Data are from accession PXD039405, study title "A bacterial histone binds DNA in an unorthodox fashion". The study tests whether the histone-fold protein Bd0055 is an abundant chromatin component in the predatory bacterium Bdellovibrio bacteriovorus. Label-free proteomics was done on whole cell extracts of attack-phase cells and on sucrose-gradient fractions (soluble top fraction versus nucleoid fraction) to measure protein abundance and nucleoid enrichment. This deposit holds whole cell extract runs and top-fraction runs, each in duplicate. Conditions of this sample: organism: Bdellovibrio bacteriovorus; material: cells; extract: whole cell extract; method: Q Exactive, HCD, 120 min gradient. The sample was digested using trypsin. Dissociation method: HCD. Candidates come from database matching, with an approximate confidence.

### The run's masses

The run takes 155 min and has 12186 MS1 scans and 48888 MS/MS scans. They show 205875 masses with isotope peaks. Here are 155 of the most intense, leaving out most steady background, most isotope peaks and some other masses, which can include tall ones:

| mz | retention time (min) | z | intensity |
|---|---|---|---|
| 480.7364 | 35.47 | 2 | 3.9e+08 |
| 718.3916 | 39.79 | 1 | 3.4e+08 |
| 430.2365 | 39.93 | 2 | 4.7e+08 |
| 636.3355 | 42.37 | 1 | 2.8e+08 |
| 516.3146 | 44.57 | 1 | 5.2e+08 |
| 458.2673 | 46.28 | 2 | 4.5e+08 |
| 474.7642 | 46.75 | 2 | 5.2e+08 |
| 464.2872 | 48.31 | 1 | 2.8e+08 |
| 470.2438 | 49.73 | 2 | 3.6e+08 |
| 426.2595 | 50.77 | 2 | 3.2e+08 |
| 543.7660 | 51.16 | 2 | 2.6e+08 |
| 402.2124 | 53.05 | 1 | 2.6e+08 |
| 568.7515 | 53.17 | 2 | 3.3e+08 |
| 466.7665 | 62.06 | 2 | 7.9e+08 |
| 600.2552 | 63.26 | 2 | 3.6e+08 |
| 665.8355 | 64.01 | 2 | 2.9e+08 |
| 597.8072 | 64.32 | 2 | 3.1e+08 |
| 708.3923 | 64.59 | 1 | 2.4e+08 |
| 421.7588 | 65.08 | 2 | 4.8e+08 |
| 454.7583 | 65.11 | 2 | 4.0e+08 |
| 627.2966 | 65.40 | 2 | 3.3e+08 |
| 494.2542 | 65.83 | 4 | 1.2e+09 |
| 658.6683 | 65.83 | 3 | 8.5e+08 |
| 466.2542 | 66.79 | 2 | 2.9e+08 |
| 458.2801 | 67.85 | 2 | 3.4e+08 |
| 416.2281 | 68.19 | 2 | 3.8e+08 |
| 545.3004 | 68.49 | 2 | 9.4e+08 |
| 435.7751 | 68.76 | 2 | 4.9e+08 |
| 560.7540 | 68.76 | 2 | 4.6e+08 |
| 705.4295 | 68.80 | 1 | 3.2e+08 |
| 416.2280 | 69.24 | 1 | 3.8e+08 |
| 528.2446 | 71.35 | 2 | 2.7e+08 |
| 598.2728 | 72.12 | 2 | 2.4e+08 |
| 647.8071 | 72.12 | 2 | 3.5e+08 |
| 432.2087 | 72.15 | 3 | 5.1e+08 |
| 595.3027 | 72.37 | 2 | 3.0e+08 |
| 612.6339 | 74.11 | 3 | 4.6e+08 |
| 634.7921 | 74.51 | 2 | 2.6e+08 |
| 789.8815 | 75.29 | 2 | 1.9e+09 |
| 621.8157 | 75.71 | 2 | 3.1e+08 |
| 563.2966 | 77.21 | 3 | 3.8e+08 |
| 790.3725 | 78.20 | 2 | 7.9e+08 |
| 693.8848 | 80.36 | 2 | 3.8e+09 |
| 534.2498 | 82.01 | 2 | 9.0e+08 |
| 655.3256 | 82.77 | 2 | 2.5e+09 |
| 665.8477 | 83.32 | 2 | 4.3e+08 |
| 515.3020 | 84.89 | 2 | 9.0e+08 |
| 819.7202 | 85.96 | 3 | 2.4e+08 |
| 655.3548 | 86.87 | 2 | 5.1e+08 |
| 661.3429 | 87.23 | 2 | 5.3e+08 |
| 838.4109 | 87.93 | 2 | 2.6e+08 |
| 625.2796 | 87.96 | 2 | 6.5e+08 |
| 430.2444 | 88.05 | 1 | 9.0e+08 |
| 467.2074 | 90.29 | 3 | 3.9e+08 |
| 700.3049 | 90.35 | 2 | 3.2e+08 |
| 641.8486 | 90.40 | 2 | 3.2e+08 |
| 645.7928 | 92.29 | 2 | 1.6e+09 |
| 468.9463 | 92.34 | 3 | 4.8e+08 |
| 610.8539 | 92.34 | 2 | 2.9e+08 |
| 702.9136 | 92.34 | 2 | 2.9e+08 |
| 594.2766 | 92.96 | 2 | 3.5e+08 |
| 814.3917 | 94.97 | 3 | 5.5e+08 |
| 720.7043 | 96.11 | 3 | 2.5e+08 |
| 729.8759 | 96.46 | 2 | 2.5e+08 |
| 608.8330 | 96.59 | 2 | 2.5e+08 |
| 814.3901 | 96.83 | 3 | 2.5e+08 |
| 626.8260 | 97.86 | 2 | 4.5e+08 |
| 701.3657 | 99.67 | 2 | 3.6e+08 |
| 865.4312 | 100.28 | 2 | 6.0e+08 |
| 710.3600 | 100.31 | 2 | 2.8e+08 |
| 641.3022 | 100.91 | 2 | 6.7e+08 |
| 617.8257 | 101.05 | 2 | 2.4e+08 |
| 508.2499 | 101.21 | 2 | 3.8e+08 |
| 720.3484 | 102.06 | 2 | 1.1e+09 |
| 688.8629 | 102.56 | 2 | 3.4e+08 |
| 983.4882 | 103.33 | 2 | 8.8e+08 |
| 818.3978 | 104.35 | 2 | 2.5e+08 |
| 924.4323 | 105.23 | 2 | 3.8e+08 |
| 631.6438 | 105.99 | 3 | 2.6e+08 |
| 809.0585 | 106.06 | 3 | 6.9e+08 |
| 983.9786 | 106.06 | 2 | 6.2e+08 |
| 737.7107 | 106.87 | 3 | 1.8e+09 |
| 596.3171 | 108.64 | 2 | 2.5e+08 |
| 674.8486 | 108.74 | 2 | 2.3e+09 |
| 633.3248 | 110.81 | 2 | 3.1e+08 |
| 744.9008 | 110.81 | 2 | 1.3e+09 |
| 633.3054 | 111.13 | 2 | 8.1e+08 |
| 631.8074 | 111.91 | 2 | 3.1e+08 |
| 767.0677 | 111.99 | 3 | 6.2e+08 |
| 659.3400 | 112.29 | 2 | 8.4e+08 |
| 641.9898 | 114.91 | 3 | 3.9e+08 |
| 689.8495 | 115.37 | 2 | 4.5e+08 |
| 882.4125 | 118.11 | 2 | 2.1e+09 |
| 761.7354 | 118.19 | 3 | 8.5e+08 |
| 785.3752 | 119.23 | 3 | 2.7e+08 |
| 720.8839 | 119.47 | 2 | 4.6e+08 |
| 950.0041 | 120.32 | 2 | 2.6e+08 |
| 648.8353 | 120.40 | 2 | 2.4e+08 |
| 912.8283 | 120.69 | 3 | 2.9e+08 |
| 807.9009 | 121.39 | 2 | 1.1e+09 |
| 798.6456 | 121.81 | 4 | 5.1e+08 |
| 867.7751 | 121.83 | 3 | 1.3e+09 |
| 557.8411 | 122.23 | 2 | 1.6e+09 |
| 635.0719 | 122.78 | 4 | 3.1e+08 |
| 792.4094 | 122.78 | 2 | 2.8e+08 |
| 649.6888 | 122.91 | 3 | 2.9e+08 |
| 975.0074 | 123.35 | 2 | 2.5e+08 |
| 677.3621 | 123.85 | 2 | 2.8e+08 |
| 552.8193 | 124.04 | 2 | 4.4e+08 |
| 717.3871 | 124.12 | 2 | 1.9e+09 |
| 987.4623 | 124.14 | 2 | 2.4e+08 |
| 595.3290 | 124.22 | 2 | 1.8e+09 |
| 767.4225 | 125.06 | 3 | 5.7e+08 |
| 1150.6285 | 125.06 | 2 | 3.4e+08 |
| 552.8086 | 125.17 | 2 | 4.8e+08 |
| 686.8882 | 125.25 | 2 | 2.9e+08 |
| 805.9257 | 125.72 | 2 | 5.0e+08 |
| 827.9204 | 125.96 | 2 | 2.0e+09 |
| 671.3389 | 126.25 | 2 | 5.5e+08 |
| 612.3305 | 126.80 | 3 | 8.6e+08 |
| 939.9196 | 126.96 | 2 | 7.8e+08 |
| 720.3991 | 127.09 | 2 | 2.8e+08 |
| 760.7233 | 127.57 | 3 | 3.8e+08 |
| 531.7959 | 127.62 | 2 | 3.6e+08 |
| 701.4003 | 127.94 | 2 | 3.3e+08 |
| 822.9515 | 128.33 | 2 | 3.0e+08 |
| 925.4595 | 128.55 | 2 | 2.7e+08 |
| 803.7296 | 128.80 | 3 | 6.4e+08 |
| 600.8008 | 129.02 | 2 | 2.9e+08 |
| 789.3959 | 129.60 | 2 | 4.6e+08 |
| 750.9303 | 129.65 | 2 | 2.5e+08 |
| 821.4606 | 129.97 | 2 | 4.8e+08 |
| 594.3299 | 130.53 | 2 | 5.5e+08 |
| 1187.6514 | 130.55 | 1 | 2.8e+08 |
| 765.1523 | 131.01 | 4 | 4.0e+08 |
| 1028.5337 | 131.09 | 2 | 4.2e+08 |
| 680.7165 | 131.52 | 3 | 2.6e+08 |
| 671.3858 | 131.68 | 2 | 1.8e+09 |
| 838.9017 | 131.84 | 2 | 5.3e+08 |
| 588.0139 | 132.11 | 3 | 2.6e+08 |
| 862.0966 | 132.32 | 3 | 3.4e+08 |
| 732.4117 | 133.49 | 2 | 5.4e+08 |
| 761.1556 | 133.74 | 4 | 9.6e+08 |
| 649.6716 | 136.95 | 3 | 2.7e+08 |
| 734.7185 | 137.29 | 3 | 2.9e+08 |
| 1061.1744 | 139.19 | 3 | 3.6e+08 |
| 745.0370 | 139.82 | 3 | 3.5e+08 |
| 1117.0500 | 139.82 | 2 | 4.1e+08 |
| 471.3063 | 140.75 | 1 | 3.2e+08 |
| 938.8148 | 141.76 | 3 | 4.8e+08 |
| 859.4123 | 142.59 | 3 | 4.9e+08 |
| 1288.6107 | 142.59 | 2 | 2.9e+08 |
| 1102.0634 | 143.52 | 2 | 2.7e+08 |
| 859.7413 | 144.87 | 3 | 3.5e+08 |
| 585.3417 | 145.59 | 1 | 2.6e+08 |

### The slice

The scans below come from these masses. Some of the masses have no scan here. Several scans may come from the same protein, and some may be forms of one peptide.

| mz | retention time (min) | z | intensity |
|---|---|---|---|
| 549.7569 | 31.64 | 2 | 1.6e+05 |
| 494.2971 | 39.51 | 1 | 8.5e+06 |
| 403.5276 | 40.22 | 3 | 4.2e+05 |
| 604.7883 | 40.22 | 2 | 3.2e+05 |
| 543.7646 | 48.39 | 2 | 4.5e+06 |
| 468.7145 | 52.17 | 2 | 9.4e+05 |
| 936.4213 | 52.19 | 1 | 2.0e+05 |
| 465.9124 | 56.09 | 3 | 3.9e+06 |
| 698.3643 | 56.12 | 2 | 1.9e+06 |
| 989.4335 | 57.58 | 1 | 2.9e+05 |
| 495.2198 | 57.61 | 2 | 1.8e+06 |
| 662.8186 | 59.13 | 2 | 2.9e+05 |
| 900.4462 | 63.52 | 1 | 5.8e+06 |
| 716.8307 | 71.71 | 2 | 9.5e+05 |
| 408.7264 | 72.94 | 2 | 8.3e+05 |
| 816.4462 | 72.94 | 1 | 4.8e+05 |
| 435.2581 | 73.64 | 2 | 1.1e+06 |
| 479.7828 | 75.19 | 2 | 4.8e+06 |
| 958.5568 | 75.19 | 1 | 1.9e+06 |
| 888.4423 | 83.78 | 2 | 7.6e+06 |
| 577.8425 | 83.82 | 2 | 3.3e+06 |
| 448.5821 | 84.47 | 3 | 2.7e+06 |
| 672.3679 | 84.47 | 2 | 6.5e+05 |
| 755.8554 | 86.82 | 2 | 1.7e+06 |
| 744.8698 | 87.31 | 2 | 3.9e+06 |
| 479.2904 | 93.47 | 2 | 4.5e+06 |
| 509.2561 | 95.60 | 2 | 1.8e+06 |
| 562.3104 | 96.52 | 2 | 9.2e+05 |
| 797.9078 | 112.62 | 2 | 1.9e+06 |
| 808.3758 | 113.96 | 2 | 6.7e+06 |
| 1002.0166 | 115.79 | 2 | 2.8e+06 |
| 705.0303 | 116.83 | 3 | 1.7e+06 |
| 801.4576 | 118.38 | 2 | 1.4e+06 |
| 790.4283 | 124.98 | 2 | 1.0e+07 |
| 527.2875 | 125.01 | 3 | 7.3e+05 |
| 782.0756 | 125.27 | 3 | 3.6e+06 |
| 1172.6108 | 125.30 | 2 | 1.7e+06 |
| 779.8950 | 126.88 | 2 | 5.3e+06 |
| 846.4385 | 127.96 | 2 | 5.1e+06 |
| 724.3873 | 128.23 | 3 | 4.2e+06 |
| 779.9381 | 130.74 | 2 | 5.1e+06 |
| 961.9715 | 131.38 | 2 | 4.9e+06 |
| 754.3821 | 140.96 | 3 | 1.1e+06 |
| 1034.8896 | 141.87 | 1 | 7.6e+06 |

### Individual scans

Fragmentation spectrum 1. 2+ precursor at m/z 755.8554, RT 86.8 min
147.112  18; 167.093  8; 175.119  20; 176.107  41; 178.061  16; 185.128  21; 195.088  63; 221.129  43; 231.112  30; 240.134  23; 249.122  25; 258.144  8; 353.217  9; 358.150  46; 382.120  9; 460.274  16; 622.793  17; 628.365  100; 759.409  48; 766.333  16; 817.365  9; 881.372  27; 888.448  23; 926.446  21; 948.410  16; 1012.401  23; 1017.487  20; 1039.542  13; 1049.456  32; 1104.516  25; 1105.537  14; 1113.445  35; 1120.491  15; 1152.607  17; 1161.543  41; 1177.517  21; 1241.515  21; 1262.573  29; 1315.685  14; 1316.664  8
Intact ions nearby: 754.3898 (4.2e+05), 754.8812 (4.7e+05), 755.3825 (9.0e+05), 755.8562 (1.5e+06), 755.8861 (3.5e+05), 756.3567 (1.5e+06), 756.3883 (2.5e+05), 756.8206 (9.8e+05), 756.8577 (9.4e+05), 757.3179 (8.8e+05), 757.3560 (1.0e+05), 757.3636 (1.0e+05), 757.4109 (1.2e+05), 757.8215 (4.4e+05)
Interpretation: FTTGSEEMPAALEK (near certain)
Ions assigned:
ion	m/z
y1	147.112
int AL	185.128
a2	221.129
b2-H2O	231.112
int PAA	240.134
b2	249.122
y2-H2O	258.144
int PAAL	353.217
y4	460.274
y12-H2O++	622.793
y6	628.365
y7	759.409
y8	888.448
y9	1017.487
y10	1104.516
y11	1161.543
y12	1262.573
Probable second peptide in the scan: DGVGATMDSM[+15.9949]DLER, charge 2, m/z 756.82; its peaks: y1 175.119, y6 766.333, y8 1012.401, y9 1113.445, y11 1241.515

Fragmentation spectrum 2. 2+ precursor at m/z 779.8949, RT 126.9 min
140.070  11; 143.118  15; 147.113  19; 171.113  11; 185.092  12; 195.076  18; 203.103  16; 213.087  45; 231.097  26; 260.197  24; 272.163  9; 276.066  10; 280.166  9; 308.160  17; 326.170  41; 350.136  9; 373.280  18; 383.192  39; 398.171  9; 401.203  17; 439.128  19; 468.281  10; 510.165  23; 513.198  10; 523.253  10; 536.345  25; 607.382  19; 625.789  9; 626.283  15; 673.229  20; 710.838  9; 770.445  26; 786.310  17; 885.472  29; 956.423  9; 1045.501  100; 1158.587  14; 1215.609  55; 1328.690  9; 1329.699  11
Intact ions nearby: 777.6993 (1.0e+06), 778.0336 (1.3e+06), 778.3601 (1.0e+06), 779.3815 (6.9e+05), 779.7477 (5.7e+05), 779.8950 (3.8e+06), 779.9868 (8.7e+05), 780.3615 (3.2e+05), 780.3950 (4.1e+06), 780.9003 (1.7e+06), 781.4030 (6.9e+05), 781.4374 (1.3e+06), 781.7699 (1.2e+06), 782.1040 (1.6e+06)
Interpretation: ETLGIC[+57.0215]DYAYILK (near certain)
Ions assigned:
ion	m/z
int LG-CO	143.118
y1	147.113
int LG	171.113
a2	203.103
b2-H2O	213.087
b2	231.097
y2	260.197
int C[+57.0215]D	276.066
b3-H2O	326.170
int DYA	350.136
y3	373.280
b4-H2O	383.192
int YAY	398.171
b4	401.203
int C[+57.0215]DY	439.128
int C[+57.0215]DYA	510.165
int DYAY	513.198
y8++	523.253
y4	536.345
y5	607.382
y6	770.445
y7	885.472
y8	1045.501
y9	1158.587
y10	1215.609
y11	1328.690
y11 iso1	1329.699

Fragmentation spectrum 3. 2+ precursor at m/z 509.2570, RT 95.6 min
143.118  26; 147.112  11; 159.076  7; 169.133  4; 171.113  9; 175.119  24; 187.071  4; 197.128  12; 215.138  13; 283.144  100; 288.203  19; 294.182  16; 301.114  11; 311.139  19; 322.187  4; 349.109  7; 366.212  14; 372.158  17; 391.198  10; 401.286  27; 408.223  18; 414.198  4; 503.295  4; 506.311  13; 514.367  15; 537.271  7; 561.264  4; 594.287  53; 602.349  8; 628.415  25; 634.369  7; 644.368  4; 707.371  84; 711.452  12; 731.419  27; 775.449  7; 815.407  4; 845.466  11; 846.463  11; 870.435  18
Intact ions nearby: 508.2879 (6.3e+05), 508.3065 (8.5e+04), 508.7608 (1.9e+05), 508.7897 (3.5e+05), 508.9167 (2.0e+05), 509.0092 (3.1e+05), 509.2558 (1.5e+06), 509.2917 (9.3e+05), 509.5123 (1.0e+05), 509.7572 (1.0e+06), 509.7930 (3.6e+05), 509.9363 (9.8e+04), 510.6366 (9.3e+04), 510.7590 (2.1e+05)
Interpretation: FYLGENFK (near certain)
Ions assigned:
ion	m/z
int LG-CO	143.118
y1	147.112
int GE-CO	159.076
int LG	171.113
int GE	187.071
a2	283.144
y2	294.182
int GEN	301.114
b2	311.139
y3-NH3	391.198
y3	408.223
int LGEN	414.198
y4	537.271
y5	594.287
y6	707.371
y7	870.435
Probable second peptide in the scan: ELM[+15.9949]NLILR, charge 2, m/z 509.29; its peaks: y1 175.119, y2 288.203, y3 401.286, y4 514.367, y5 628.415, y6 775.449

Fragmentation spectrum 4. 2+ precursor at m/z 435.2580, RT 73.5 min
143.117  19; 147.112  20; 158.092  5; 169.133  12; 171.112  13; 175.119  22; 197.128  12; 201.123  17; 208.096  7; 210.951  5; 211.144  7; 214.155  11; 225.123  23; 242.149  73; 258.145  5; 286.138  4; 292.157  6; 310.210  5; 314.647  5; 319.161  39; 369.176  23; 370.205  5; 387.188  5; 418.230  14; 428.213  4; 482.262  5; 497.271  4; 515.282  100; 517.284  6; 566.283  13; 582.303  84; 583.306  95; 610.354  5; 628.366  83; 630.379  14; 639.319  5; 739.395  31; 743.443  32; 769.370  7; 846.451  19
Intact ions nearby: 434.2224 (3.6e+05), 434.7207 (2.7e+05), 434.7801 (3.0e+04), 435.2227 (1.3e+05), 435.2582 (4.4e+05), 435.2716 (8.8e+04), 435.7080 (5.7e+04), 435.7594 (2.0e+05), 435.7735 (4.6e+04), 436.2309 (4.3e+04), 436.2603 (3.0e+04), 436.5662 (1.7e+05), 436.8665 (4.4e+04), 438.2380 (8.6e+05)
Interpretation: IQIGVDPK (toss-up)
Ions assigned:
ion	m/z
int IG-CO	143.117
y1	147.112
int IG	171.112
a2	214.155
b2-NH3	225.123
b2	242.149
y5++	258.145
int GVDP	369.176
y7-NH3++	370.205
y5-H2O	497.271
y5	515.282
y6-H2O	610.354
y6	628.366
y7-NH3	739.395

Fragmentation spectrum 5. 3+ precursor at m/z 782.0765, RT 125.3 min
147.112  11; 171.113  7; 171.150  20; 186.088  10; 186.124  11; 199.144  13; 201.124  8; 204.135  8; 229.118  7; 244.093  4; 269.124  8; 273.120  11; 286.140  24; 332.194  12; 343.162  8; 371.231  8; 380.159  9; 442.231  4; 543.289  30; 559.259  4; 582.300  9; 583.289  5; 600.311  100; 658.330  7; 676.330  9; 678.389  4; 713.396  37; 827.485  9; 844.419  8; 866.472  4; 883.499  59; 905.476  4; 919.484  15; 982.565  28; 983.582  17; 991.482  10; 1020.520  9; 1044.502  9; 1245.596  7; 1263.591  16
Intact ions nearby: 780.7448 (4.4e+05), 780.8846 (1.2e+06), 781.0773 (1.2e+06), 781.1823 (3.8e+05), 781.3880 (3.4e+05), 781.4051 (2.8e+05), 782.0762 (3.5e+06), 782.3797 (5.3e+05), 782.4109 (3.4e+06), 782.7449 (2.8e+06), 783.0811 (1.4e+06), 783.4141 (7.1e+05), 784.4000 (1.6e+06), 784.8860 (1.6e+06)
Interpretation: VVDGASFSVESGQVVGLLGPNGAGK (near certain)
Ions assigned:
ion	m/z
y1	147.112
int GL	171.113
a2	171.150
int GQ	186.088
y2-H2O	186.124
b2	199.144
int VE-CO	201.124
y2	204.135
int VE	229.118
int DGA	244.093
int GPN	269.124
int SGQ	273.120
y4	332.194
int VDGA	343.162
b5	442.231
y6	543.289
y7-NH3	583.289
y7	600.311
b7	676.330
y8	713.396
b9-H2O	844.419
y10-NH3	866.472
y10	883.499
y11	982.565
b10	991.482
b13	1263.591

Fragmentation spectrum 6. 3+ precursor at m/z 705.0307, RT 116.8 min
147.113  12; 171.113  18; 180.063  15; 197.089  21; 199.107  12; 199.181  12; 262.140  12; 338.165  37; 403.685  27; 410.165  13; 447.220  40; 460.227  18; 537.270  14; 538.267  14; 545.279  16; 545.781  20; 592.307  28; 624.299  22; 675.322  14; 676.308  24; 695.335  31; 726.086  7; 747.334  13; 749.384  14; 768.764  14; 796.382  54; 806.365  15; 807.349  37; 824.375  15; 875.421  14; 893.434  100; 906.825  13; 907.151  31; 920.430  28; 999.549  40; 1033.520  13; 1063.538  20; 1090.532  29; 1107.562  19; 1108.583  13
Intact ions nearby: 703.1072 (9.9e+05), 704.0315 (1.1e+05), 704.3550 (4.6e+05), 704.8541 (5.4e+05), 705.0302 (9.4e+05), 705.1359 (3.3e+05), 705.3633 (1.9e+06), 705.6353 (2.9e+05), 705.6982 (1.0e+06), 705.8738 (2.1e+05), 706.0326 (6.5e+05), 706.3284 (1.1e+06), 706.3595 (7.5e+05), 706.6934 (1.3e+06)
Interpretation: QAEQVHMLLGLPTASFQDK (near certain)
Ions assigned:
ion	m/z
y1	147.113
int LG	171.113
int PT	199.107
y2	262.140
b6-H2O++	338.165
b7-H2O++	403.685
y8++	447.220
b8-H2O++	460.227
y4	537.270
b5-H2O	538.267
b10-H2O++	545.279
b10-H2O++ iso1	545.781
y5	624.299
b6-H2O	675.322
b6-NH3	676.308
y6	695.335
y7	796.382
b7-H2O	806.365
b7-NH3	807.349
b7	824.375
y8-H2O	875.421
y8	893.434
b8-NH3	920.430
b9-NH3	1033.520
y10	1063.538
b10-NH3	1090.532
b10	1107.562

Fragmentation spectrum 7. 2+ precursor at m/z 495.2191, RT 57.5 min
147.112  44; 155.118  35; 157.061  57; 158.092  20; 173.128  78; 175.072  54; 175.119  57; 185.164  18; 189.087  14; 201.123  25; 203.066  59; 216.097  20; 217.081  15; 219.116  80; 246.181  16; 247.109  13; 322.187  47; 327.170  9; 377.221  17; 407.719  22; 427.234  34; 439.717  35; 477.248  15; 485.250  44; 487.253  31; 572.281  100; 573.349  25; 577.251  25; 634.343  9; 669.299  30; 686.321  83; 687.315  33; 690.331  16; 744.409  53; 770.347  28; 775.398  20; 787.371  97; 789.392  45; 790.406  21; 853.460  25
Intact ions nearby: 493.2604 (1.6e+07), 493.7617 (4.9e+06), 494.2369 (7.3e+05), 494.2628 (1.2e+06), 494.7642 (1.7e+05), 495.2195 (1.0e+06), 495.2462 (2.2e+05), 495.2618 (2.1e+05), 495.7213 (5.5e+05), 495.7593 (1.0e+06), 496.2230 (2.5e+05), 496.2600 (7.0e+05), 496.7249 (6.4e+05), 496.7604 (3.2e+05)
Interpretation: SDTNSYFR (near certain)
Ions assigned:
ion	m/z
y1-NH3	158.092
a2	175.072
y1	175.119
int DT-CO	189.087
b2	203.066
int TN	216.097
int DT	217.081
y2	322.187
y3	485.250
y4	572.281
y5-NH3	669.299
y5	686.321
y6-NH3	770.347
y6	787.371

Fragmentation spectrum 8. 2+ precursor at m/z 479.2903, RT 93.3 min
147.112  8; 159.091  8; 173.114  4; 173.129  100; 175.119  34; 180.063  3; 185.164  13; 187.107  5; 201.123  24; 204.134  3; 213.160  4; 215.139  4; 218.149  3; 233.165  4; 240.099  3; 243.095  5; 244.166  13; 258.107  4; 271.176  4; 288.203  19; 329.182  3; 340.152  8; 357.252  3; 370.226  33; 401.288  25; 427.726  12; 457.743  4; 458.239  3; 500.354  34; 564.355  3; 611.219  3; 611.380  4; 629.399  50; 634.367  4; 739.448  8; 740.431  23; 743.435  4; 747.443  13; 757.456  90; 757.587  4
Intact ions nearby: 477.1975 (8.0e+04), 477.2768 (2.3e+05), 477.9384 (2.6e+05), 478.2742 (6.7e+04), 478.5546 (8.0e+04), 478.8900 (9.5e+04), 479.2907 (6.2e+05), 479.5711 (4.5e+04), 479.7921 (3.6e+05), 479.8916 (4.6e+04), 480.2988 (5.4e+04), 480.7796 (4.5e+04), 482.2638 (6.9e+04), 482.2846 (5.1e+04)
Interpretation: SLQEVLLR (near certain)
Ions assigned:
ion	m/z
a2	173.129
y1	175.119
int VL-CO	185.164
b2	201.123
int VL	213.160
int QE-H2O	240.099
int QE	258.107
y2-NH3	271.176
y2	288.203
b3	329.182
y6-H2O++	370.226
y3	401.288
y4	500.354
y5	629.399
y6-H2O	739.448
y6-NH3	740.431
y6	757.456

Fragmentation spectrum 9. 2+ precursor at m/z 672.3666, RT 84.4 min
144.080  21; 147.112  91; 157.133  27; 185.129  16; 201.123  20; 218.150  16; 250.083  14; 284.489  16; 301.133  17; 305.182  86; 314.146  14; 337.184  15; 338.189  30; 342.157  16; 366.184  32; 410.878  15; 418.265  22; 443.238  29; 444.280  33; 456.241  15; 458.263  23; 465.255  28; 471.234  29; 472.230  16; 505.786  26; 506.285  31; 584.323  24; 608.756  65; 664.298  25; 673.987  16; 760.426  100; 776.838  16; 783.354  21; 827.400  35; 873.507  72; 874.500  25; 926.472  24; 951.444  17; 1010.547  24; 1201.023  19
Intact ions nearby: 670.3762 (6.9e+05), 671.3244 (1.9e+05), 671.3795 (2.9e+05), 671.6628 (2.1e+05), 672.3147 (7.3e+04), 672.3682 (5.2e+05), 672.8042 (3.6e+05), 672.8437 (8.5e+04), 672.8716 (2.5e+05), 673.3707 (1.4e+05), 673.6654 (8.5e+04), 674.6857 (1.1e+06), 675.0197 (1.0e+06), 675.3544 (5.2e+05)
Interpretation: IGYHLGDAVLSAK (near certain)
Ions assigned:
ion	m/z
y1	147.112
y2-NH3	201.123
y2	218.150
y3	305.182
y4	418.265
a4	443.238
b4	471.234
y10++	505.786
y10++ iso1	506.285
b5	584.323
y8	760.426
b8	827.400
y9	873.507
b9	926.472
y10	1010.547

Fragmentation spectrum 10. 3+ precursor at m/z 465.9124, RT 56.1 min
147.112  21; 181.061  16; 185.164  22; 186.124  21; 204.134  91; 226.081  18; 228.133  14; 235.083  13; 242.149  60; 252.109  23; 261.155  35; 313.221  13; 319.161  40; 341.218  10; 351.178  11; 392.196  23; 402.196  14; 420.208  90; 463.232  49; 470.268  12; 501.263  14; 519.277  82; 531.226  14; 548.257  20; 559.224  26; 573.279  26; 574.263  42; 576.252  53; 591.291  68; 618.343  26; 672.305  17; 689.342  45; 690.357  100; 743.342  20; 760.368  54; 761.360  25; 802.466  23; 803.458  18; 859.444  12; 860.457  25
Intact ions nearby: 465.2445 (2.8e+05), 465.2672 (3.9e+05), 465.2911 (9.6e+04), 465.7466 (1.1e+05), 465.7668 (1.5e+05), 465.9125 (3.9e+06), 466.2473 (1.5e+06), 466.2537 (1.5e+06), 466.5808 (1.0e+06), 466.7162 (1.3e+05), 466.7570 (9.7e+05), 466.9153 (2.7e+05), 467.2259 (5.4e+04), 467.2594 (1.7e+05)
Interpretation: ENVNHLAVVTDGK (near certain)
Ions assigned:
ion	m/z
y1	147.112
y2-H2O	186.124
y2	204.134
b2-H2O	226.081
int NH	252.109
y3	319.161
int VNH	351.178
y4-H2O	402.196
y4	420.208
y9++	470.268
y5-H2O	501.263
y5	519.277
b5-H2O	576.252
y6	618.343
b6-H2O	689.342
b7-H2O	760.368
b7-NH3	761.360
y8	802.466
b8-H2O	859.444
Probable second peptide in the scan: AGLVQAMNK, charge 2, m/z 466.26; its peaks: b3 242.149, y2 261.155, b4 341.218, y3 392.196, y4 463.232, y5 591.291, y6 690.357

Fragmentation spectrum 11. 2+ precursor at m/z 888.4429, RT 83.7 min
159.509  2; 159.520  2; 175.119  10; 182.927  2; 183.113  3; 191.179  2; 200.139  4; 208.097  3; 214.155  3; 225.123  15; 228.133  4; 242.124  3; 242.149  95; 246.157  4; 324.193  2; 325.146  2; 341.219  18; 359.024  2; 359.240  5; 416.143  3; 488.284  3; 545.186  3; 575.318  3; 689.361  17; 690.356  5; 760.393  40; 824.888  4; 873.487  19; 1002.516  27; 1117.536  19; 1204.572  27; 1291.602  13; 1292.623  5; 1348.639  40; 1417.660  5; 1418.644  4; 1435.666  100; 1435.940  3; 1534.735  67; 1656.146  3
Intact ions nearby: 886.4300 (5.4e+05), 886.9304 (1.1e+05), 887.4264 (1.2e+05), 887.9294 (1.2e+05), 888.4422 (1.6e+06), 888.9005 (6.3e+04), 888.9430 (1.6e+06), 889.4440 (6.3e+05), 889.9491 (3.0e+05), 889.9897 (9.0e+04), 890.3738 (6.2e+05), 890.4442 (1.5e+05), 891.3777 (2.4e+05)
Interpretation: IQVSGSSDEIANSELAR (likely) / IQVSGSSDEIANSEIAR (long shot)
These differ only by I and L, which have the same mass.
Ions assigned, assuming the first:
ion	m/z
y1	175.119
int QV-CO	200.139
a2	214.155
b2-NH3	225.123
int QV	228.133
b2	242.149
y2	246.157
b3-NH3	324.193
b3	341.219
y3	359.240
y4	488.284
y5	575.318
y6	689.361
y7	760.393
y8	873.487
y9	1002.516
y10	1117.536
y11	1204.572
y12	1291.602
y13	1348.639
b14	1417.660
y14-NH3	1418.644
y14	1435.666
y15	1534.735

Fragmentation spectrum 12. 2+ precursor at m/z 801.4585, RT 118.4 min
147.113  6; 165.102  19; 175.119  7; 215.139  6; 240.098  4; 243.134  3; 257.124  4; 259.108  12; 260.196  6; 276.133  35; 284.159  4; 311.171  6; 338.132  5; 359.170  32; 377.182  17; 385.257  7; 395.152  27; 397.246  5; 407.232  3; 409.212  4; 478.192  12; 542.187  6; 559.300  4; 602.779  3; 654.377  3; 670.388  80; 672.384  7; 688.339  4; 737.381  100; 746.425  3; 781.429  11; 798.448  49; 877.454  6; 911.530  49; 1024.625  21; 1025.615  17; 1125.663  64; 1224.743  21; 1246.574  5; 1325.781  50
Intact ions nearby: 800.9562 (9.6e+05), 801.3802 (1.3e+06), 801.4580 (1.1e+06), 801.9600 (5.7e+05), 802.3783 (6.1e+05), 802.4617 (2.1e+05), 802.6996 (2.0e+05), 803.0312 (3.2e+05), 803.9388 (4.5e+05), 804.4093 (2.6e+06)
Interpretation: FQTVTLLQPTSPLR with an M+1 precursor (near certain)
Ions assigned:
ion	m/z
y1	175.119
int TL	215.139
b2-NH3	259.108
b2	276.133
b3-H2O	359.170
b3	377.182
y3	385.257
y6	670.388
y7	798.448
y8	911.530
y9	1024.625
y10	1125.663
y11	1224.743
y12	1325.781

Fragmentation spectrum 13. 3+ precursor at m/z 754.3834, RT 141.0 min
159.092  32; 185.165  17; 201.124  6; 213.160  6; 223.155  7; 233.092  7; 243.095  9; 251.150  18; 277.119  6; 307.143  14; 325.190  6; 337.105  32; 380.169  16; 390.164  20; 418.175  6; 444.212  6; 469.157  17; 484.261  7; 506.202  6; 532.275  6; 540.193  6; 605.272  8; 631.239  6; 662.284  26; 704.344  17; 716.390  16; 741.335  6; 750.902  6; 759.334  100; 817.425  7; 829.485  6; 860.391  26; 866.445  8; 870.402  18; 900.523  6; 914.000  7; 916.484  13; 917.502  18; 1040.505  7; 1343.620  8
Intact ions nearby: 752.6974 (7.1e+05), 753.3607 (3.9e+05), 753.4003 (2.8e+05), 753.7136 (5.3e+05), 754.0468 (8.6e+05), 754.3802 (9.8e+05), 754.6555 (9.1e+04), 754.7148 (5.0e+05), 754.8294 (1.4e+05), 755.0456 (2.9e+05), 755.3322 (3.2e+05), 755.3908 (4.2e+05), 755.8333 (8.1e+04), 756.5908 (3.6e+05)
Interpretation: LVGDFWVVPSWLTPPEEC[+57.0215]K with an M+2 precursor (very likely)
Ions assigned:
ion	m/z
immonium W	159.092
a2	185.165
b2	213.160
y2	307.143
y6++	380.169
y3-H2O	418.175
int GDFW	506.202
b5	532.275
y5	662.284
y6-H2O	741.335
y6	759.334
b7	817.425
y7	860.391
b8	916.484
y11	1343.620

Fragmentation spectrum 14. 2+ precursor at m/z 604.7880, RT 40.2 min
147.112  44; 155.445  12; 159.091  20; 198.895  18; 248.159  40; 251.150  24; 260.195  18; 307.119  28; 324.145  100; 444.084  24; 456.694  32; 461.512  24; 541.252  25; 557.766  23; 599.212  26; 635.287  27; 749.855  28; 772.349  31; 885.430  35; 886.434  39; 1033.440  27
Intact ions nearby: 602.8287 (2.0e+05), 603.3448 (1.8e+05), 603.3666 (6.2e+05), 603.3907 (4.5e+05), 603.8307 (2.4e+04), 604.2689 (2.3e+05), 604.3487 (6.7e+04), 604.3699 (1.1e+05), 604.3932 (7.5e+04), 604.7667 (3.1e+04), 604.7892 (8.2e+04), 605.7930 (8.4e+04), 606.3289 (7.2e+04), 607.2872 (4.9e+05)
Interpretation: WHIHEEETK (near certain)
Ions assigned:
ion	m/z
y1	147.112
immonium W	159.091
y2	248.159
int HI	251.150
b2	324.145
y5	635.287
y6	772.349
y7	885.430
y7 iso1	886.434

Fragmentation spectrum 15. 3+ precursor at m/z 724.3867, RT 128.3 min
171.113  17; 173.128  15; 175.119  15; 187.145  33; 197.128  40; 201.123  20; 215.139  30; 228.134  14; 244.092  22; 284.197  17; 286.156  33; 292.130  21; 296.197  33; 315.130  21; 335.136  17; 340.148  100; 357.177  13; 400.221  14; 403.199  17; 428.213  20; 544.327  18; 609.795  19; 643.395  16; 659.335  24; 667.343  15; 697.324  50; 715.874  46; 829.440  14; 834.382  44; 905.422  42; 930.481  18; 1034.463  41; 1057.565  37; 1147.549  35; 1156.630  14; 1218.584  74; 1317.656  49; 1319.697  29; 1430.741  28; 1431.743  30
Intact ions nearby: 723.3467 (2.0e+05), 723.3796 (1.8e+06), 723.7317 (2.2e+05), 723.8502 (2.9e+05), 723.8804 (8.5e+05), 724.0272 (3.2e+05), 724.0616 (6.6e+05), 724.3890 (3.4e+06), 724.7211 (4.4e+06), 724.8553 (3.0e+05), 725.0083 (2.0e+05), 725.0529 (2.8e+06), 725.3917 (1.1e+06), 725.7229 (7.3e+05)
Interpretation: LTVAENIIVALEAHGYSGASR (near certain)
Ions assigned:
ion	m/z
int VA	171.113
int TV-CO	173.128
y1	175.119
a2	187.145
b2-H2O	197.128
int TV	201.123
b2	215.139
int NI	228.134
int EN	244.092
int IVA	284.197
b3-H2O	296.197
int AEN	315.130
int ENI	357.177
int AENI	428.213
y12++	609.795
y13++	659.335
y7	697.324
y14++	715.874
y16++	829.440
y8	834.382
y9	905.422
y10	1034.463
y11	1147.549
y12	1218.584
y13	1317.656
y14	1430.741
y14 iso1	1431.743

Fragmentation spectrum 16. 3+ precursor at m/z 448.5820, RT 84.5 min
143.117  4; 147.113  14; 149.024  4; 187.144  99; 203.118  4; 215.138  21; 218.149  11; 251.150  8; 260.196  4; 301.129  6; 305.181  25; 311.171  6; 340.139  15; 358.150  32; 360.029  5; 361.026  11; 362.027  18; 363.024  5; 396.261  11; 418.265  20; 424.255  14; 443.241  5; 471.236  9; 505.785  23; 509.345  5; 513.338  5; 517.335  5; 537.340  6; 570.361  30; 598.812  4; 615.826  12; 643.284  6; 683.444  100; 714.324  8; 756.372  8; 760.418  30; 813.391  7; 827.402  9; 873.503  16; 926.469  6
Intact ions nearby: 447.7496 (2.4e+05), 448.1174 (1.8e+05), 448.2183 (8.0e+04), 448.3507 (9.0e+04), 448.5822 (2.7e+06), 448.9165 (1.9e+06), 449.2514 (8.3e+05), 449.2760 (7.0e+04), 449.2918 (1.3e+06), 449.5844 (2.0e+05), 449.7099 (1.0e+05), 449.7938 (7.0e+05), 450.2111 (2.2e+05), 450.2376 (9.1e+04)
Same neutral mass as scan 9, at another charge and at about the same time. Shared peaks include scan 9's b9, y1, y2, y3, y4, y8, y9 and y10++.
Interpretation: IGYHLGDAVLSAK (near certain)
Ions assigned:
ion	m/z
a2	143.117
y1	147.113
y2	218.149
y3	305.181
int GYH	358.150
y4	418.265
a4	443.241
b4	471.236
y10++	505.785
y5	517.335
y6-H2O	570.361
y12++	615.826
b7	756.372
y8	760.418
b8	827.402
y9	873.503
b9	926.469

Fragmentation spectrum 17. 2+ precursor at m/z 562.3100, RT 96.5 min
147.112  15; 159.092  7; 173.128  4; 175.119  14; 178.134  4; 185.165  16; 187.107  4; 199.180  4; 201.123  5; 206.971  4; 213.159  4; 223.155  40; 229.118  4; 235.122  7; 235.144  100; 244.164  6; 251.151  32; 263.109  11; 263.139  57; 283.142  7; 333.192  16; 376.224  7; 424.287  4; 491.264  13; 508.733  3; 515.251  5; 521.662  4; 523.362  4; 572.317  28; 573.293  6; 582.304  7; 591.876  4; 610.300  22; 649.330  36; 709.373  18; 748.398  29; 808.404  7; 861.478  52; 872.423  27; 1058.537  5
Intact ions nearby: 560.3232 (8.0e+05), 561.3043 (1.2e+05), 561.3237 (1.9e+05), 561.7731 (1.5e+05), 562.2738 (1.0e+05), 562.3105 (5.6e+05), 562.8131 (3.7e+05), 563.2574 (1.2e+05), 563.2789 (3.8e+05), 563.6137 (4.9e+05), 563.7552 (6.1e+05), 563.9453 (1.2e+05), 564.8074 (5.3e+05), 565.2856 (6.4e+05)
Interpretation: YVLVGTSAWK (near certain)
Ions assigned:
ion	m/z
y1	147.112
immonium W	159.092
int VL-CO	185.165
int VL	213.159
a2	235.144
b2	263.139
y2	333.192
b3	376.224
y4	491.264
y6	649.330
y7	748.398
y8	861.478

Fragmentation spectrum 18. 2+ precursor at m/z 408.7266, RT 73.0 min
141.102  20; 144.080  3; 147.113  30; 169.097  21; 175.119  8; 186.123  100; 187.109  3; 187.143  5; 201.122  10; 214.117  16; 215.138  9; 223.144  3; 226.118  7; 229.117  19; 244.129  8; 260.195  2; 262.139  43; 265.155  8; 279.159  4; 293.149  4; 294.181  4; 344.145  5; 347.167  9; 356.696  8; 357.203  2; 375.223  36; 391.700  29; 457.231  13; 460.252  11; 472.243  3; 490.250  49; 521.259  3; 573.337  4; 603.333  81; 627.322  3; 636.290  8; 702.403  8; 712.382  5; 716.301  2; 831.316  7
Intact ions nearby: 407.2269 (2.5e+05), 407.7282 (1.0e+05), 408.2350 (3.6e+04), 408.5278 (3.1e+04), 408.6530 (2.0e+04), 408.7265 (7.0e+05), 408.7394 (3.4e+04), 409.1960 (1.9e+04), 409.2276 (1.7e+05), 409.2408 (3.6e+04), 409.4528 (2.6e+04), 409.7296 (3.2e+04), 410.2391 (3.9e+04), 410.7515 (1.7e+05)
Interpretation: NVLDLDK (near certain)
Ions assigned:
ion	m/z
y1	147.113
a2	186.123
int LD-CO	201.122
b2	214.117
int LD	229.117
y2-H2O	244.129
y2	262.139
int DLD	344.145
y3	375.223
int LDLD	457.231
y4-H2O	472.243
y4	490.250
y5	603.333
y6	702.403

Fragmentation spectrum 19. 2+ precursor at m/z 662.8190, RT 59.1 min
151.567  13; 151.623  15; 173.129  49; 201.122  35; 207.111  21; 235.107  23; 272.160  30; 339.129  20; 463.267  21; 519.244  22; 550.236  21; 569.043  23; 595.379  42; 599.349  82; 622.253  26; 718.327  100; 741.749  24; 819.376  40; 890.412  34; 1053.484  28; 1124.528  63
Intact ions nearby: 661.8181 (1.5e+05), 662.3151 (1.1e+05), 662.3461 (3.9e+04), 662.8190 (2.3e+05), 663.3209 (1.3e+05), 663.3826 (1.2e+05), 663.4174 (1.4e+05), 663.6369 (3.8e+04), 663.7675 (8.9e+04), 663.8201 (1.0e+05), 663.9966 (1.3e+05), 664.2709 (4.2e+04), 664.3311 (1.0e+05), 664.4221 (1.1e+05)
Interpretation: SIAYATPAGC[+57.0215]GTR (near certain)
Ions assigned:
ion	m/z
a2	173.129
b2	201.122
int AY-CO	207.111
int AY	235.107
b3	272.160
y5	550.236
y7	718.327
y8	819.376
y9	890.412
y10	1053.484

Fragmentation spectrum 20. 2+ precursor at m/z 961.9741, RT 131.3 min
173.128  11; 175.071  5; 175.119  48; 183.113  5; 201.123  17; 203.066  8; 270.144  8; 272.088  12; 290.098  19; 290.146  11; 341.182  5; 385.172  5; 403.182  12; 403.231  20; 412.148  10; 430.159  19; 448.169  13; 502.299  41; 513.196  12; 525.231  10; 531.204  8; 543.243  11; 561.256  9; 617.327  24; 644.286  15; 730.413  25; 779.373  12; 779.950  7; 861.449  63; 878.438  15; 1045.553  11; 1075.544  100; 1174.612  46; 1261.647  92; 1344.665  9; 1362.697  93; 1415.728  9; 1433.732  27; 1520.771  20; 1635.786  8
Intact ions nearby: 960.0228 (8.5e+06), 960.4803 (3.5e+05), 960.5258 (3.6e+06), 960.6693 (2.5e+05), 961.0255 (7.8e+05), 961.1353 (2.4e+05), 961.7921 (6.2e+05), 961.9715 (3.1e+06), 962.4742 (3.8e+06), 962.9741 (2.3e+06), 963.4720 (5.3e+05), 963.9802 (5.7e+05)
Interpretation: LSSDSATSVDVMLDVIDR (near certain)
Ions assigned:
ion	m/z
a2	173.128
int SS	175.071
y1	175.119
b2-H2O	183.113
b2	201.123
int SD	203.066
b3-H2O	270.144
int SSD-H2O	272.088
int SSD	290.098
y2	290.146
b4-H2O	385.172
b4	403.182
y3	403.231
y4	502.299
b6-H2O	543.243
b6	561.256
y5	617.327
b7-H2O	644.286
y6	730.413
y7	861.449
y9	1075.544
y10	1174.612
y11	1261.647
y12	1362.697
y13-H2O	1415.728
y13	1433.732
y14	1520.771
y15	1635.786

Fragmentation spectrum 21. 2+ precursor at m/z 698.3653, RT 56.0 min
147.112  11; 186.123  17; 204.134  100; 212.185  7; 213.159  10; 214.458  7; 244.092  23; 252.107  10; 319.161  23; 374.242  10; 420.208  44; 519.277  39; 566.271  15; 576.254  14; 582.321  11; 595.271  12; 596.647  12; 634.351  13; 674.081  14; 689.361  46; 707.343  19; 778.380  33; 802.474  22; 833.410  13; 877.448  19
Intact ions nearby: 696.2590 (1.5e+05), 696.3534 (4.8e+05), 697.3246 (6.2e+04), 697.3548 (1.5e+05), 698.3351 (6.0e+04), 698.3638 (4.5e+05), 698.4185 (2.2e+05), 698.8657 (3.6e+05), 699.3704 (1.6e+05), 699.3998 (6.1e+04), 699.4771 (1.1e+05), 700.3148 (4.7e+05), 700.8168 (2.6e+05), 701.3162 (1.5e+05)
The same neutral mass as scan 10, in a different charge state and at about the same time. Recurring here: scan 10's y1, y2, y3, y4, y5 and y8.
Interpretation: ENVNHLAVVTDGK (near certain)
Ions assigned:
ion	m/z
y1	147.112
y2-H2O	186.123
y2	204.134
b2	244.092
int NH	252.107
y3	319.161
y4	420.208
y5	519.277
b5-H2O	576.254
p-H2O++	689.361
b6	707.343
b7	778.380
y8	802.474
b8	877.448

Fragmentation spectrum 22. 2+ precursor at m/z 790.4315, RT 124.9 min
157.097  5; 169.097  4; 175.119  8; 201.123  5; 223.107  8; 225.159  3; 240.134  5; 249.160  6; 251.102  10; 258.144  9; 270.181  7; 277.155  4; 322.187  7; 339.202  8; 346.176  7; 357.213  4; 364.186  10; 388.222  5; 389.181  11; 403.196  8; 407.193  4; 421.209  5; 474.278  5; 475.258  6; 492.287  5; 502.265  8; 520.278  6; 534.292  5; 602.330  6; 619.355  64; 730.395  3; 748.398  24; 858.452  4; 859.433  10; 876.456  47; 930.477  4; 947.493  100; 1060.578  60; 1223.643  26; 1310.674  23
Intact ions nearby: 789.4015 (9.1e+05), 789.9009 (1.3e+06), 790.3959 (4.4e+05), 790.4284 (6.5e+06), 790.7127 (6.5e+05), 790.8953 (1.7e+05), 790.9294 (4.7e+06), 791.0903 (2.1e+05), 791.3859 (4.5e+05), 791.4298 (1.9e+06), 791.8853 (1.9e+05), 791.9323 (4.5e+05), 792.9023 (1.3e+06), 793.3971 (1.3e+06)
Interpretation: VGLSYLAQEPSIFR (near certain)
Ions assigned:
ion	m/z
b2	157.097
y1	175.119
int LS	201.123
int SY-CO	223.107
int GLS-H2O	240.134
int YL-CO	249.160
int SY	251.102
int GLS	258.144
b3	270.181
int YL	277.155
y2	322.187
b4-H2O	339.202
int LSY-H2O	346.176
b4	357.213
int LSY	364.186
int GLSY	421.209
b5-H2O	502.265
b5	520.278
y5-NH3	602.330
y5	619.355
y6-H2O	730.395
y6	748.398
y7-H2O	858.452
y7-NH3	859.433
y7	876.456
y8	947.493
y9	1060.578
y10	1223.643
y11	1310.674

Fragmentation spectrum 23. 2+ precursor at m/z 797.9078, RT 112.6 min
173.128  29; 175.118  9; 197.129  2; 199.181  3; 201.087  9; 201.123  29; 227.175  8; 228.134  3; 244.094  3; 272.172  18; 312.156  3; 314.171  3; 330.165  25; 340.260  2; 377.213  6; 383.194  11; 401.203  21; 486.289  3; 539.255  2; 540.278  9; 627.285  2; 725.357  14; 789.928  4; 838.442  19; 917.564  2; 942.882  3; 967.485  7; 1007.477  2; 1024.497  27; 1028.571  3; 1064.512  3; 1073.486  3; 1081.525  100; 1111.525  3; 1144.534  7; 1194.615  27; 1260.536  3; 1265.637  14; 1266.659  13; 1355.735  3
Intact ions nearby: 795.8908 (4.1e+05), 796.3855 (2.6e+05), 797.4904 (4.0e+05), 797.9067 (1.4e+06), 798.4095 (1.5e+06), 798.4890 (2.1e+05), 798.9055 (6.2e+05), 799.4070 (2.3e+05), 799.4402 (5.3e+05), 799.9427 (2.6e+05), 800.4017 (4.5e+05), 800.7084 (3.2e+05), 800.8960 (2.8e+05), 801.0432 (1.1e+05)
Interpretation: SLEALGGELNAYTTR (near certain)
Ions assigned:
ion	m/z
a2	173.128
y1	175.118
int EA	201.087
b2	201.123
int LN	228.134
int GGE	244.094
b3-H2O	312.156
int LEA	314.171
b3	330.165
y3	377.213
b4-H2O	383.194
b4	401.203
y4	540.278
y6	725.357
y7	838.442
y8	967.485
y9-NH3	1007.477
y9	1024.497
y10-NH3	1064.512
y10	1081.525
y11	1194.615
y12	1265.637

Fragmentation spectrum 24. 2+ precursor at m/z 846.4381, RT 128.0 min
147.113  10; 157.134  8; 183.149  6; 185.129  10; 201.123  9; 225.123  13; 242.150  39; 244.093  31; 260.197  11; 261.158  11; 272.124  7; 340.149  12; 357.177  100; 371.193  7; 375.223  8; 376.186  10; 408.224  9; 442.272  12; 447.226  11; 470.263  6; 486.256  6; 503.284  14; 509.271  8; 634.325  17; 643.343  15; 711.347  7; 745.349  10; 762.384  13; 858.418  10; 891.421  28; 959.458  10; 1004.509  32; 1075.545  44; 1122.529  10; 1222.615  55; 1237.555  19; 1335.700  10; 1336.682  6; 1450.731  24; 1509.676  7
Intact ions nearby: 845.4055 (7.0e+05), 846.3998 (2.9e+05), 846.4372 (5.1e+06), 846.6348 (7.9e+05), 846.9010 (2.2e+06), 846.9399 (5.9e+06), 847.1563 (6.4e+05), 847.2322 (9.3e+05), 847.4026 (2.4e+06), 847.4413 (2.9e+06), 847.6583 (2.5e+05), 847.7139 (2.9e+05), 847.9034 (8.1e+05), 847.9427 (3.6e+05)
Interpretation: LQDIFALEQMQDLK (near certain)
Ions assigned:
ion	m/z
y1	147.113
int AL-CO	157.134
int AL	185.129
b2-NH3	225.123
b2	242.150
int QD	244.093
y2	260.197
int IF	261.158
b3-NH3	340.149
b3	357.177
int LEQ	371.193
y3	375.223
int DIF	376.186
int DIFA	447.226
b4	470.263
y4-NH3	486.256
y4	503.284
y5	634.325
y6-NH3	745.349
y6	762.384
y7	891.421
y8	1004.509
y9	1075.545
y10	1222.615
y11	1335.700
y12	1450.731

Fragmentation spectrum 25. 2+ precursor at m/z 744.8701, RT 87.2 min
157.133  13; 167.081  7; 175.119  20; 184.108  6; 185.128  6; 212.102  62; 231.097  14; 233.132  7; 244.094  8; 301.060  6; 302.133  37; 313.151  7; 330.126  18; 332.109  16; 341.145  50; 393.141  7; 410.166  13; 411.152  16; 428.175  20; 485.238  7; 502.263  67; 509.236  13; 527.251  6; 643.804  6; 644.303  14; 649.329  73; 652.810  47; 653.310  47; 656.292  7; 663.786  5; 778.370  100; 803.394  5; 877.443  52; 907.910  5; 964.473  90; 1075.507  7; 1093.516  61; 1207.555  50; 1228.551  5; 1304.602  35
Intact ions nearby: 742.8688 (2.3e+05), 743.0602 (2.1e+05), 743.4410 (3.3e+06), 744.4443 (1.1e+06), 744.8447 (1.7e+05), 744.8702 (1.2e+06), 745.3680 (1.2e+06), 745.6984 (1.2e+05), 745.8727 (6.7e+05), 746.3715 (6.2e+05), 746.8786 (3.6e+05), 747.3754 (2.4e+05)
Interpretation: LAPNESVEFPTER (near certain)
Ions assigned:
ion	m/z
a2	157.133
y1	175.119
int PN-CO	184.108
b2	185.128
int PN	212.102
int TE	231.097
int NE	244.094
int PNE	341.145
int PNES	428.175
y4-NH3	485.238
y4	502.263
y11-H2O++	643.804
y11-NH3++	644.303
y5	649.329
y11++	652.810
y11++ iso1	653.310
int PNESVE	656.292
y6	778.370
y7	877.443
y8	964.473
y9-H2O	1075.507
y9	1093.516
y10	1207.555
y11	1304.602

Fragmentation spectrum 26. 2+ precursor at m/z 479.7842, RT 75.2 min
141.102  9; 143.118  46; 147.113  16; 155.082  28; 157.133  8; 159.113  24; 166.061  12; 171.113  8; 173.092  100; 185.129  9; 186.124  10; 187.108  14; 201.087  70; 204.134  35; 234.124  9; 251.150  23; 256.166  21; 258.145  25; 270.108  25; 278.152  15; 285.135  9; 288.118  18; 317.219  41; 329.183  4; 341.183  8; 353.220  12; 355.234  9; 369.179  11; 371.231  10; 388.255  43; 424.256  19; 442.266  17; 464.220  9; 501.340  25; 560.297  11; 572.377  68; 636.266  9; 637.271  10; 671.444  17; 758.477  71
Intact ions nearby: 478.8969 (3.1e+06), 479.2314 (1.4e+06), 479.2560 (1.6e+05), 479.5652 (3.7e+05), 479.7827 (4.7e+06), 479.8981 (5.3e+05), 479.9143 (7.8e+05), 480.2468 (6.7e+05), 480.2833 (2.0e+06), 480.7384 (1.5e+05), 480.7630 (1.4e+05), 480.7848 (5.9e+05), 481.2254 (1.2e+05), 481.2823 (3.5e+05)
Interpretation: AESVALALGK (near certain)
Ions assigned:
ion	m/z
int VA-CO	143.118
y1	147.113
int AL-CO	157.133
int VA	171.113
a2	173.092
int AL	185.129
y2-H2O	186.124
y2-NH3	187.108
b2	201.087
y2	204.134
int ALA	256.166
int SVA	258.145
b3-H2O	270.108
b3	288.118
y3	317.219
int VALA	355.234
b4-H2O	369.179
y4-NH3	371.231
y4	388.255
y5	501.340
y6	572.377
y7	671.444
y8	758.477

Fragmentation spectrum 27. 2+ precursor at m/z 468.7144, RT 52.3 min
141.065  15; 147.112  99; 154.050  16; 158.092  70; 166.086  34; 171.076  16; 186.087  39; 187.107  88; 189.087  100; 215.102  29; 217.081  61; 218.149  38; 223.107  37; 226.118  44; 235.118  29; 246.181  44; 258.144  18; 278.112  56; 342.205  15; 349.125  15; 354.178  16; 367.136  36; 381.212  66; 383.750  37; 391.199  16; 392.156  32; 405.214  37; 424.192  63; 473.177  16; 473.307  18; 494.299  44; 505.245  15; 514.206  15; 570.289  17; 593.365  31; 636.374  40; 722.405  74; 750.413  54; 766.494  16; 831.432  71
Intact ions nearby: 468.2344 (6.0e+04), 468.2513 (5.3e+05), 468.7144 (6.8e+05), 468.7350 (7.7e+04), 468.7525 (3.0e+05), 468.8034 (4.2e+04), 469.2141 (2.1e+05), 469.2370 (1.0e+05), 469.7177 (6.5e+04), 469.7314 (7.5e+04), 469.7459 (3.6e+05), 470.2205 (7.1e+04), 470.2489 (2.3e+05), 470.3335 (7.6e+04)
Interpretation: DNHFFEK (very likely)
Ions assigned:
ion	m/z
y1	147.112
y2-H2O	258.144
b3-H2O	349.125
y5++	354.178
b3	367.136
y3-H2O	405.214
b4	514.206
y4	570.289

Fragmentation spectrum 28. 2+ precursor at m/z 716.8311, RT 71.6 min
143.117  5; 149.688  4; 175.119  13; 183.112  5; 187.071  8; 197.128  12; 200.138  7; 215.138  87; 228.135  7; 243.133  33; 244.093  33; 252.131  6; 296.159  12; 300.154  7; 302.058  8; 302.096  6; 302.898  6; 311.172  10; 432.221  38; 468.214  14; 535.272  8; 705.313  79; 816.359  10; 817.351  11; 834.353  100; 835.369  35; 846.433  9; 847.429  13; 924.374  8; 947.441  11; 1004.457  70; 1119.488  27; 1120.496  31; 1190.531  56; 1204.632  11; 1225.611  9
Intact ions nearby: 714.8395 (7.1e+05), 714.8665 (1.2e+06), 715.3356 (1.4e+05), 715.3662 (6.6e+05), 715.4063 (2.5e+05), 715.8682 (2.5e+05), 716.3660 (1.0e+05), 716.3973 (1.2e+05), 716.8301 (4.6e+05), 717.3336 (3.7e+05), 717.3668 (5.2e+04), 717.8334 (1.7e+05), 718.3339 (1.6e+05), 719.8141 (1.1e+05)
Interpretation: ELADGLEGTDQER (near certain)
Ions assigned:
ion	m/z
y1	175.119
int AD	187.071
a2	215.138
b2	243.133
int DQ	244.093
b3-H2O	296.159
int LAD	300.154
y3	432.221
b5-H2O	468.214
y6	705.313
y7-H2O	816.359
y7	834.353
y8	947.441
y9	1004.457
y10	1119.488
y10 iso1	1120.496
y11	1190.531

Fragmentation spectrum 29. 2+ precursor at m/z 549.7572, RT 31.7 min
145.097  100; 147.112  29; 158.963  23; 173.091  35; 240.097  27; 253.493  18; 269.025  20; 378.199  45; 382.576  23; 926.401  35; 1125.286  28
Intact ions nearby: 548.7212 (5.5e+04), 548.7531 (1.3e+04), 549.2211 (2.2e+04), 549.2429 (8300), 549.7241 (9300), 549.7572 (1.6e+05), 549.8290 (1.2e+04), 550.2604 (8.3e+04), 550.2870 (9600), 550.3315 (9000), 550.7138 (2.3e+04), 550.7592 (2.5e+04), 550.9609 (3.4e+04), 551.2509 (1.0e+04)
Interpretation: TAEQQYSSGK (likely)
Ions assigned:
ion	m/z
a2	145.097
y1	147.112
b2	173.091
y4	378.199

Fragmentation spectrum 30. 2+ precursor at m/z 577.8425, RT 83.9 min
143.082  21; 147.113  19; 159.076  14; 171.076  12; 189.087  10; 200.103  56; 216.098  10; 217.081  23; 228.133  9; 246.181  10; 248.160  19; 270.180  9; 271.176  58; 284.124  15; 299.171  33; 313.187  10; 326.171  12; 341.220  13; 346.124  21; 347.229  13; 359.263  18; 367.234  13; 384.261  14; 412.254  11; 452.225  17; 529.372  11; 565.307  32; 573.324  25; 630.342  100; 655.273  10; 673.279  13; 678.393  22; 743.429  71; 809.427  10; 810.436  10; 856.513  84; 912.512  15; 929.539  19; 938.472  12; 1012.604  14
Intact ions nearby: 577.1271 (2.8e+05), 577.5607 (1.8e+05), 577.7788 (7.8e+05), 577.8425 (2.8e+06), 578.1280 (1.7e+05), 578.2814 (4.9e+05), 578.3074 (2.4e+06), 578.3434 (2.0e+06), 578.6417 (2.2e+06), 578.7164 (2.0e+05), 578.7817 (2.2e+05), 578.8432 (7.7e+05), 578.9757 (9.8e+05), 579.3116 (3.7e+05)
Interpretation: AAGVLLGPEVTK (near certain)
Ions assigned:
ion	m/z
b2	143.082
y1	147.113
b3	200.103
int AGV	228.133
y2	248.160
int GVL	270.180
a4	271.176
int GPE	284.124
b4	299.171
int PEV	326.171
int AGVL	341.220
y3	347.229
a5	384.261
b5	412.254
y5	573.324
y6	630.342
y7	743.429
y8	856.513
y10	1012.604
Probable second peptide in the scan: TDEMLIYNR, charge 2, m/z 577.78; its peaks: b2 217.081, b3 346.124, y3 452.225, y4 565.307, y5 678.393, y6 809.427, y7 938.472

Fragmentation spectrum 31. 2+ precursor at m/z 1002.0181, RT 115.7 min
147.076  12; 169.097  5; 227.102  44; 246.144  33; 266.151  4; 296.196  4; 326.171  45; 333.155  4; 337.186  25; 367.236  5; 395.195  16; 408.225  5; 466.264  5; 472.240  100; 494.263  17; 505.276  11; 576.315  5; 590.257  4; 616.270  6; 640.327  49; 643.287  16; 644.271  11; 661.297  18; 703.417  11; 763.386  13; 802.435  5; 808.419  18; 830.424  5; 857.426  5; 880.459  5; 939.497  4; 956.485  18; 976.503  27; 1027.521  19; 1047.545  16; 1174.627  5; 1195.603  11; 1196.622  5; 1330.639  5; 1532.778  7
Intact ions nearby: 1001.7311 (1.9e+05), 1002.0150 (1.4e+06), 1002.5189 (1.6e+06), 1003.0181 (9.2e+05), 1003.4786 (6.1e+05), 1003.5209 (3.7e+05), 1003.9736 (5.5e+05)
Interpretation: no peptide assigned

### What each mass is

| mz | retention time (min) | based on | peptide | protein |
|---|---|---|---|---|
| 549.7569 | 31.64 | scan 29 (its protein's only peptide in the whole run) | TAEQQYSSGK (uncertain) | ctaE, if the peptide is right (rests on one peptide) |
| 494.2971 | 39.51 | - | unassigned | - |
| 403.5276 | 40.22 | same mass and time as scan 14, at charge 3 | WHIHEEETK | prmA |
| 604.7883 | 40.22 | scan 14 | WHIHEEETK | prmA |
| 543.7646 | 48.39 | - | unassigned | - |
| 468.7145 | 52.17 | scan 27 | DNHFFEK | prmA |
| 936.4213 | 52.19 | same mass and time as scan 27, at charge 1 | DNHFFEK | prmA |
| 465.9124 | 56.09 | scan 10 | ENVNHLAVVTDGK | neuA |
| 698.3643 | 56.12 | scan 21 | ENVNHLAVVTDGK | neuA |
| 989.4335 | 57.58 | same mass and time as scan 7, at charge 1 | SDTNSYFR | prmA |
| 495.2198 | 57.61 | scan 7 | SDTNSYFR | prmA |
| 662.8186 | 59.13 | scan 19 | SIAYATPAGC[+57.0215]GTR | yxbC |
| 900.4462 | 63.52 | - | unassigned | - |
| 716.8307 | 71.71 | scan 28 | ELADGLEGTDQER | yxbC |
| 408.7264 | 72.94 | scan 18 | NVLDLDK | pepR |
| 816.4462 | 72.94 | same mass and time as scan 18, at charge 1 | NVLDLDK | pepR |
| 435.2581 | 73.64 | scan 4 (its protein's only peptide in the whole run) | IQIGVDPK (uncertain) | Uncharacterized protein (Q6MPE2), if the peptide is right (rests on one peptide) |
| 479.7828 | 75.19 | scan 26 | AESVALALGK | neuA |
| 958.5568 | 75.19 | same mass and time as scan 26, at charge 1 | AESVALALGK | neuA |
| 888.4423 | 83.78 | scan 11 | IQVSGSSDEIANSELAR (I or L uncertain) | nrtD |
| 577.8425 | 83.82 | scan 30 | AAGVLLGPEVTK | pepR |
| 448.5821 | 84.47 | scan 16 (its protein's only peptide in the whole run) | IGYHLGDAVLSAK | pldA (rests on one peptide) |
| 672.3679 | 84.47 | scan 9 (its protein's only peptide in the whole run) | IGYHLGDAVLSAK | pldA (rests on one peptide) |
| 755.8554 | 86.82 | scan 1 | FTTGSEEMPAALEK | yxbC |
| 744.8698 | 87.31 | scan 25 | LAPNESVEFPTER | yxbC |
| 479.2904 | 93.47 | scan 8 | SLQEVLLR | yxbC |
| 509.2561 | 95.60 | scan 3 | FYLGENFK | nrtD |
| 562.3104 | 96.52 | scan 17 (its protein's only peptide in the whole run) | YVLVGTSAWK | Putative LysR-family transcriptional regulator (Q6MH47) (rests on one peptide) |
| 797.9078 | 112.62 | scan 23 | SLEALGGELNAYTTR | pepR |
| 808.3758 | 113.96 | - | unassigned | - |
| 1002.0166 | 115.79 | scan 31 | unassigned | - |
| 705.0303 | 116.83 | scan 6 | QAEQVHMLLGLPTASFQDK | pepR |
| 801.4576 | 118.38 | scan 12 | FQTVTLLQPTSPLR with an M+1 precursor | neuA |
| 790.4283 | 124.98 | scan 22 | VGLSYLAQEPSIFR | nrtD |
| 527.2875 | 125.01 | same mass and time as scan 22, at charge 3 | VGLSYLAQEPSIFR | nrtD |
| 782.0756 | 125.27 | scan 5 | VVDGASFSVESGQVVGLLGPNGAGK | nrtD |
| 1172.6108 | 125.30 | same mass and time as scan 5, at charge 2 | VVDGASFSVESGQVVGLLGPNGAGK | nrtD |
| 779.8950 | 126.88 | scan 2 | ETLGIC[+57.0215]DYAYILK | nrtD |
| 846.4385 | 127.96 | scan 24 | LQDIFALEQMQDLK | yxbC |
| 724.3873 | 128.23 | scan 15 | LTVAENIIVALEAHGYSGASR | nrtD |
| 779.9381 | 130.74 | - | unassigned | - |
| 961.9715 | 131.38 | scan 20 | LSSDSATSVDVMLDVIDR | neuA |
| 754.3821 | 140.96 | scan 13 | LVGDFWVVPSWLTPPEEC[+57.0215]K with an M+2 precursor | prmA |
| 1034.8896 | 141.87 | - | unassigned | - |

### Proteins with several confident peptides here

- Scans 1, 8, 19, 24, 25 and 28: 6 peptides of JmjC domain-containing protein (yxbC, Q6MH74). These scans cover residues 37-50, 130-142, 163-189, 249-256 and 262-274 of its 308 residues.
- Scans 2, 3, 5, 11, 15 and 22: 6 peptides of ABC-type nitrate transporter, ATPase component (nrtD, Q6MPL0). These scans cover residues 18-42, 78-91, 93-113, 198-210, 214-230 and 232-239 of its 240 residues.
- Scans 6, 18, 23 and 30: 4 peptides of Probable zinc proteinase (pepR, Q6MMS1). These scans cover residues 70-84, 235-253 and 394-412 of its 422 residues.
- Scans 7, 13, 14 and 27: 4 peptides of Ribosomal protein L11 methyltransferase (prmA, Q6MI97). These scans cover residues 2-9, 85-93, 108-126 and 268-274 of its 299 residues.
- Scans 10, 12, 20, 21 and 26: 4 peptides of Probable acylneuraminate cytidylyltransferase (neuA, Q6MME8). These scans cover residues 79-96, 101-114, 142-154 and 219-228 of its 230 residues.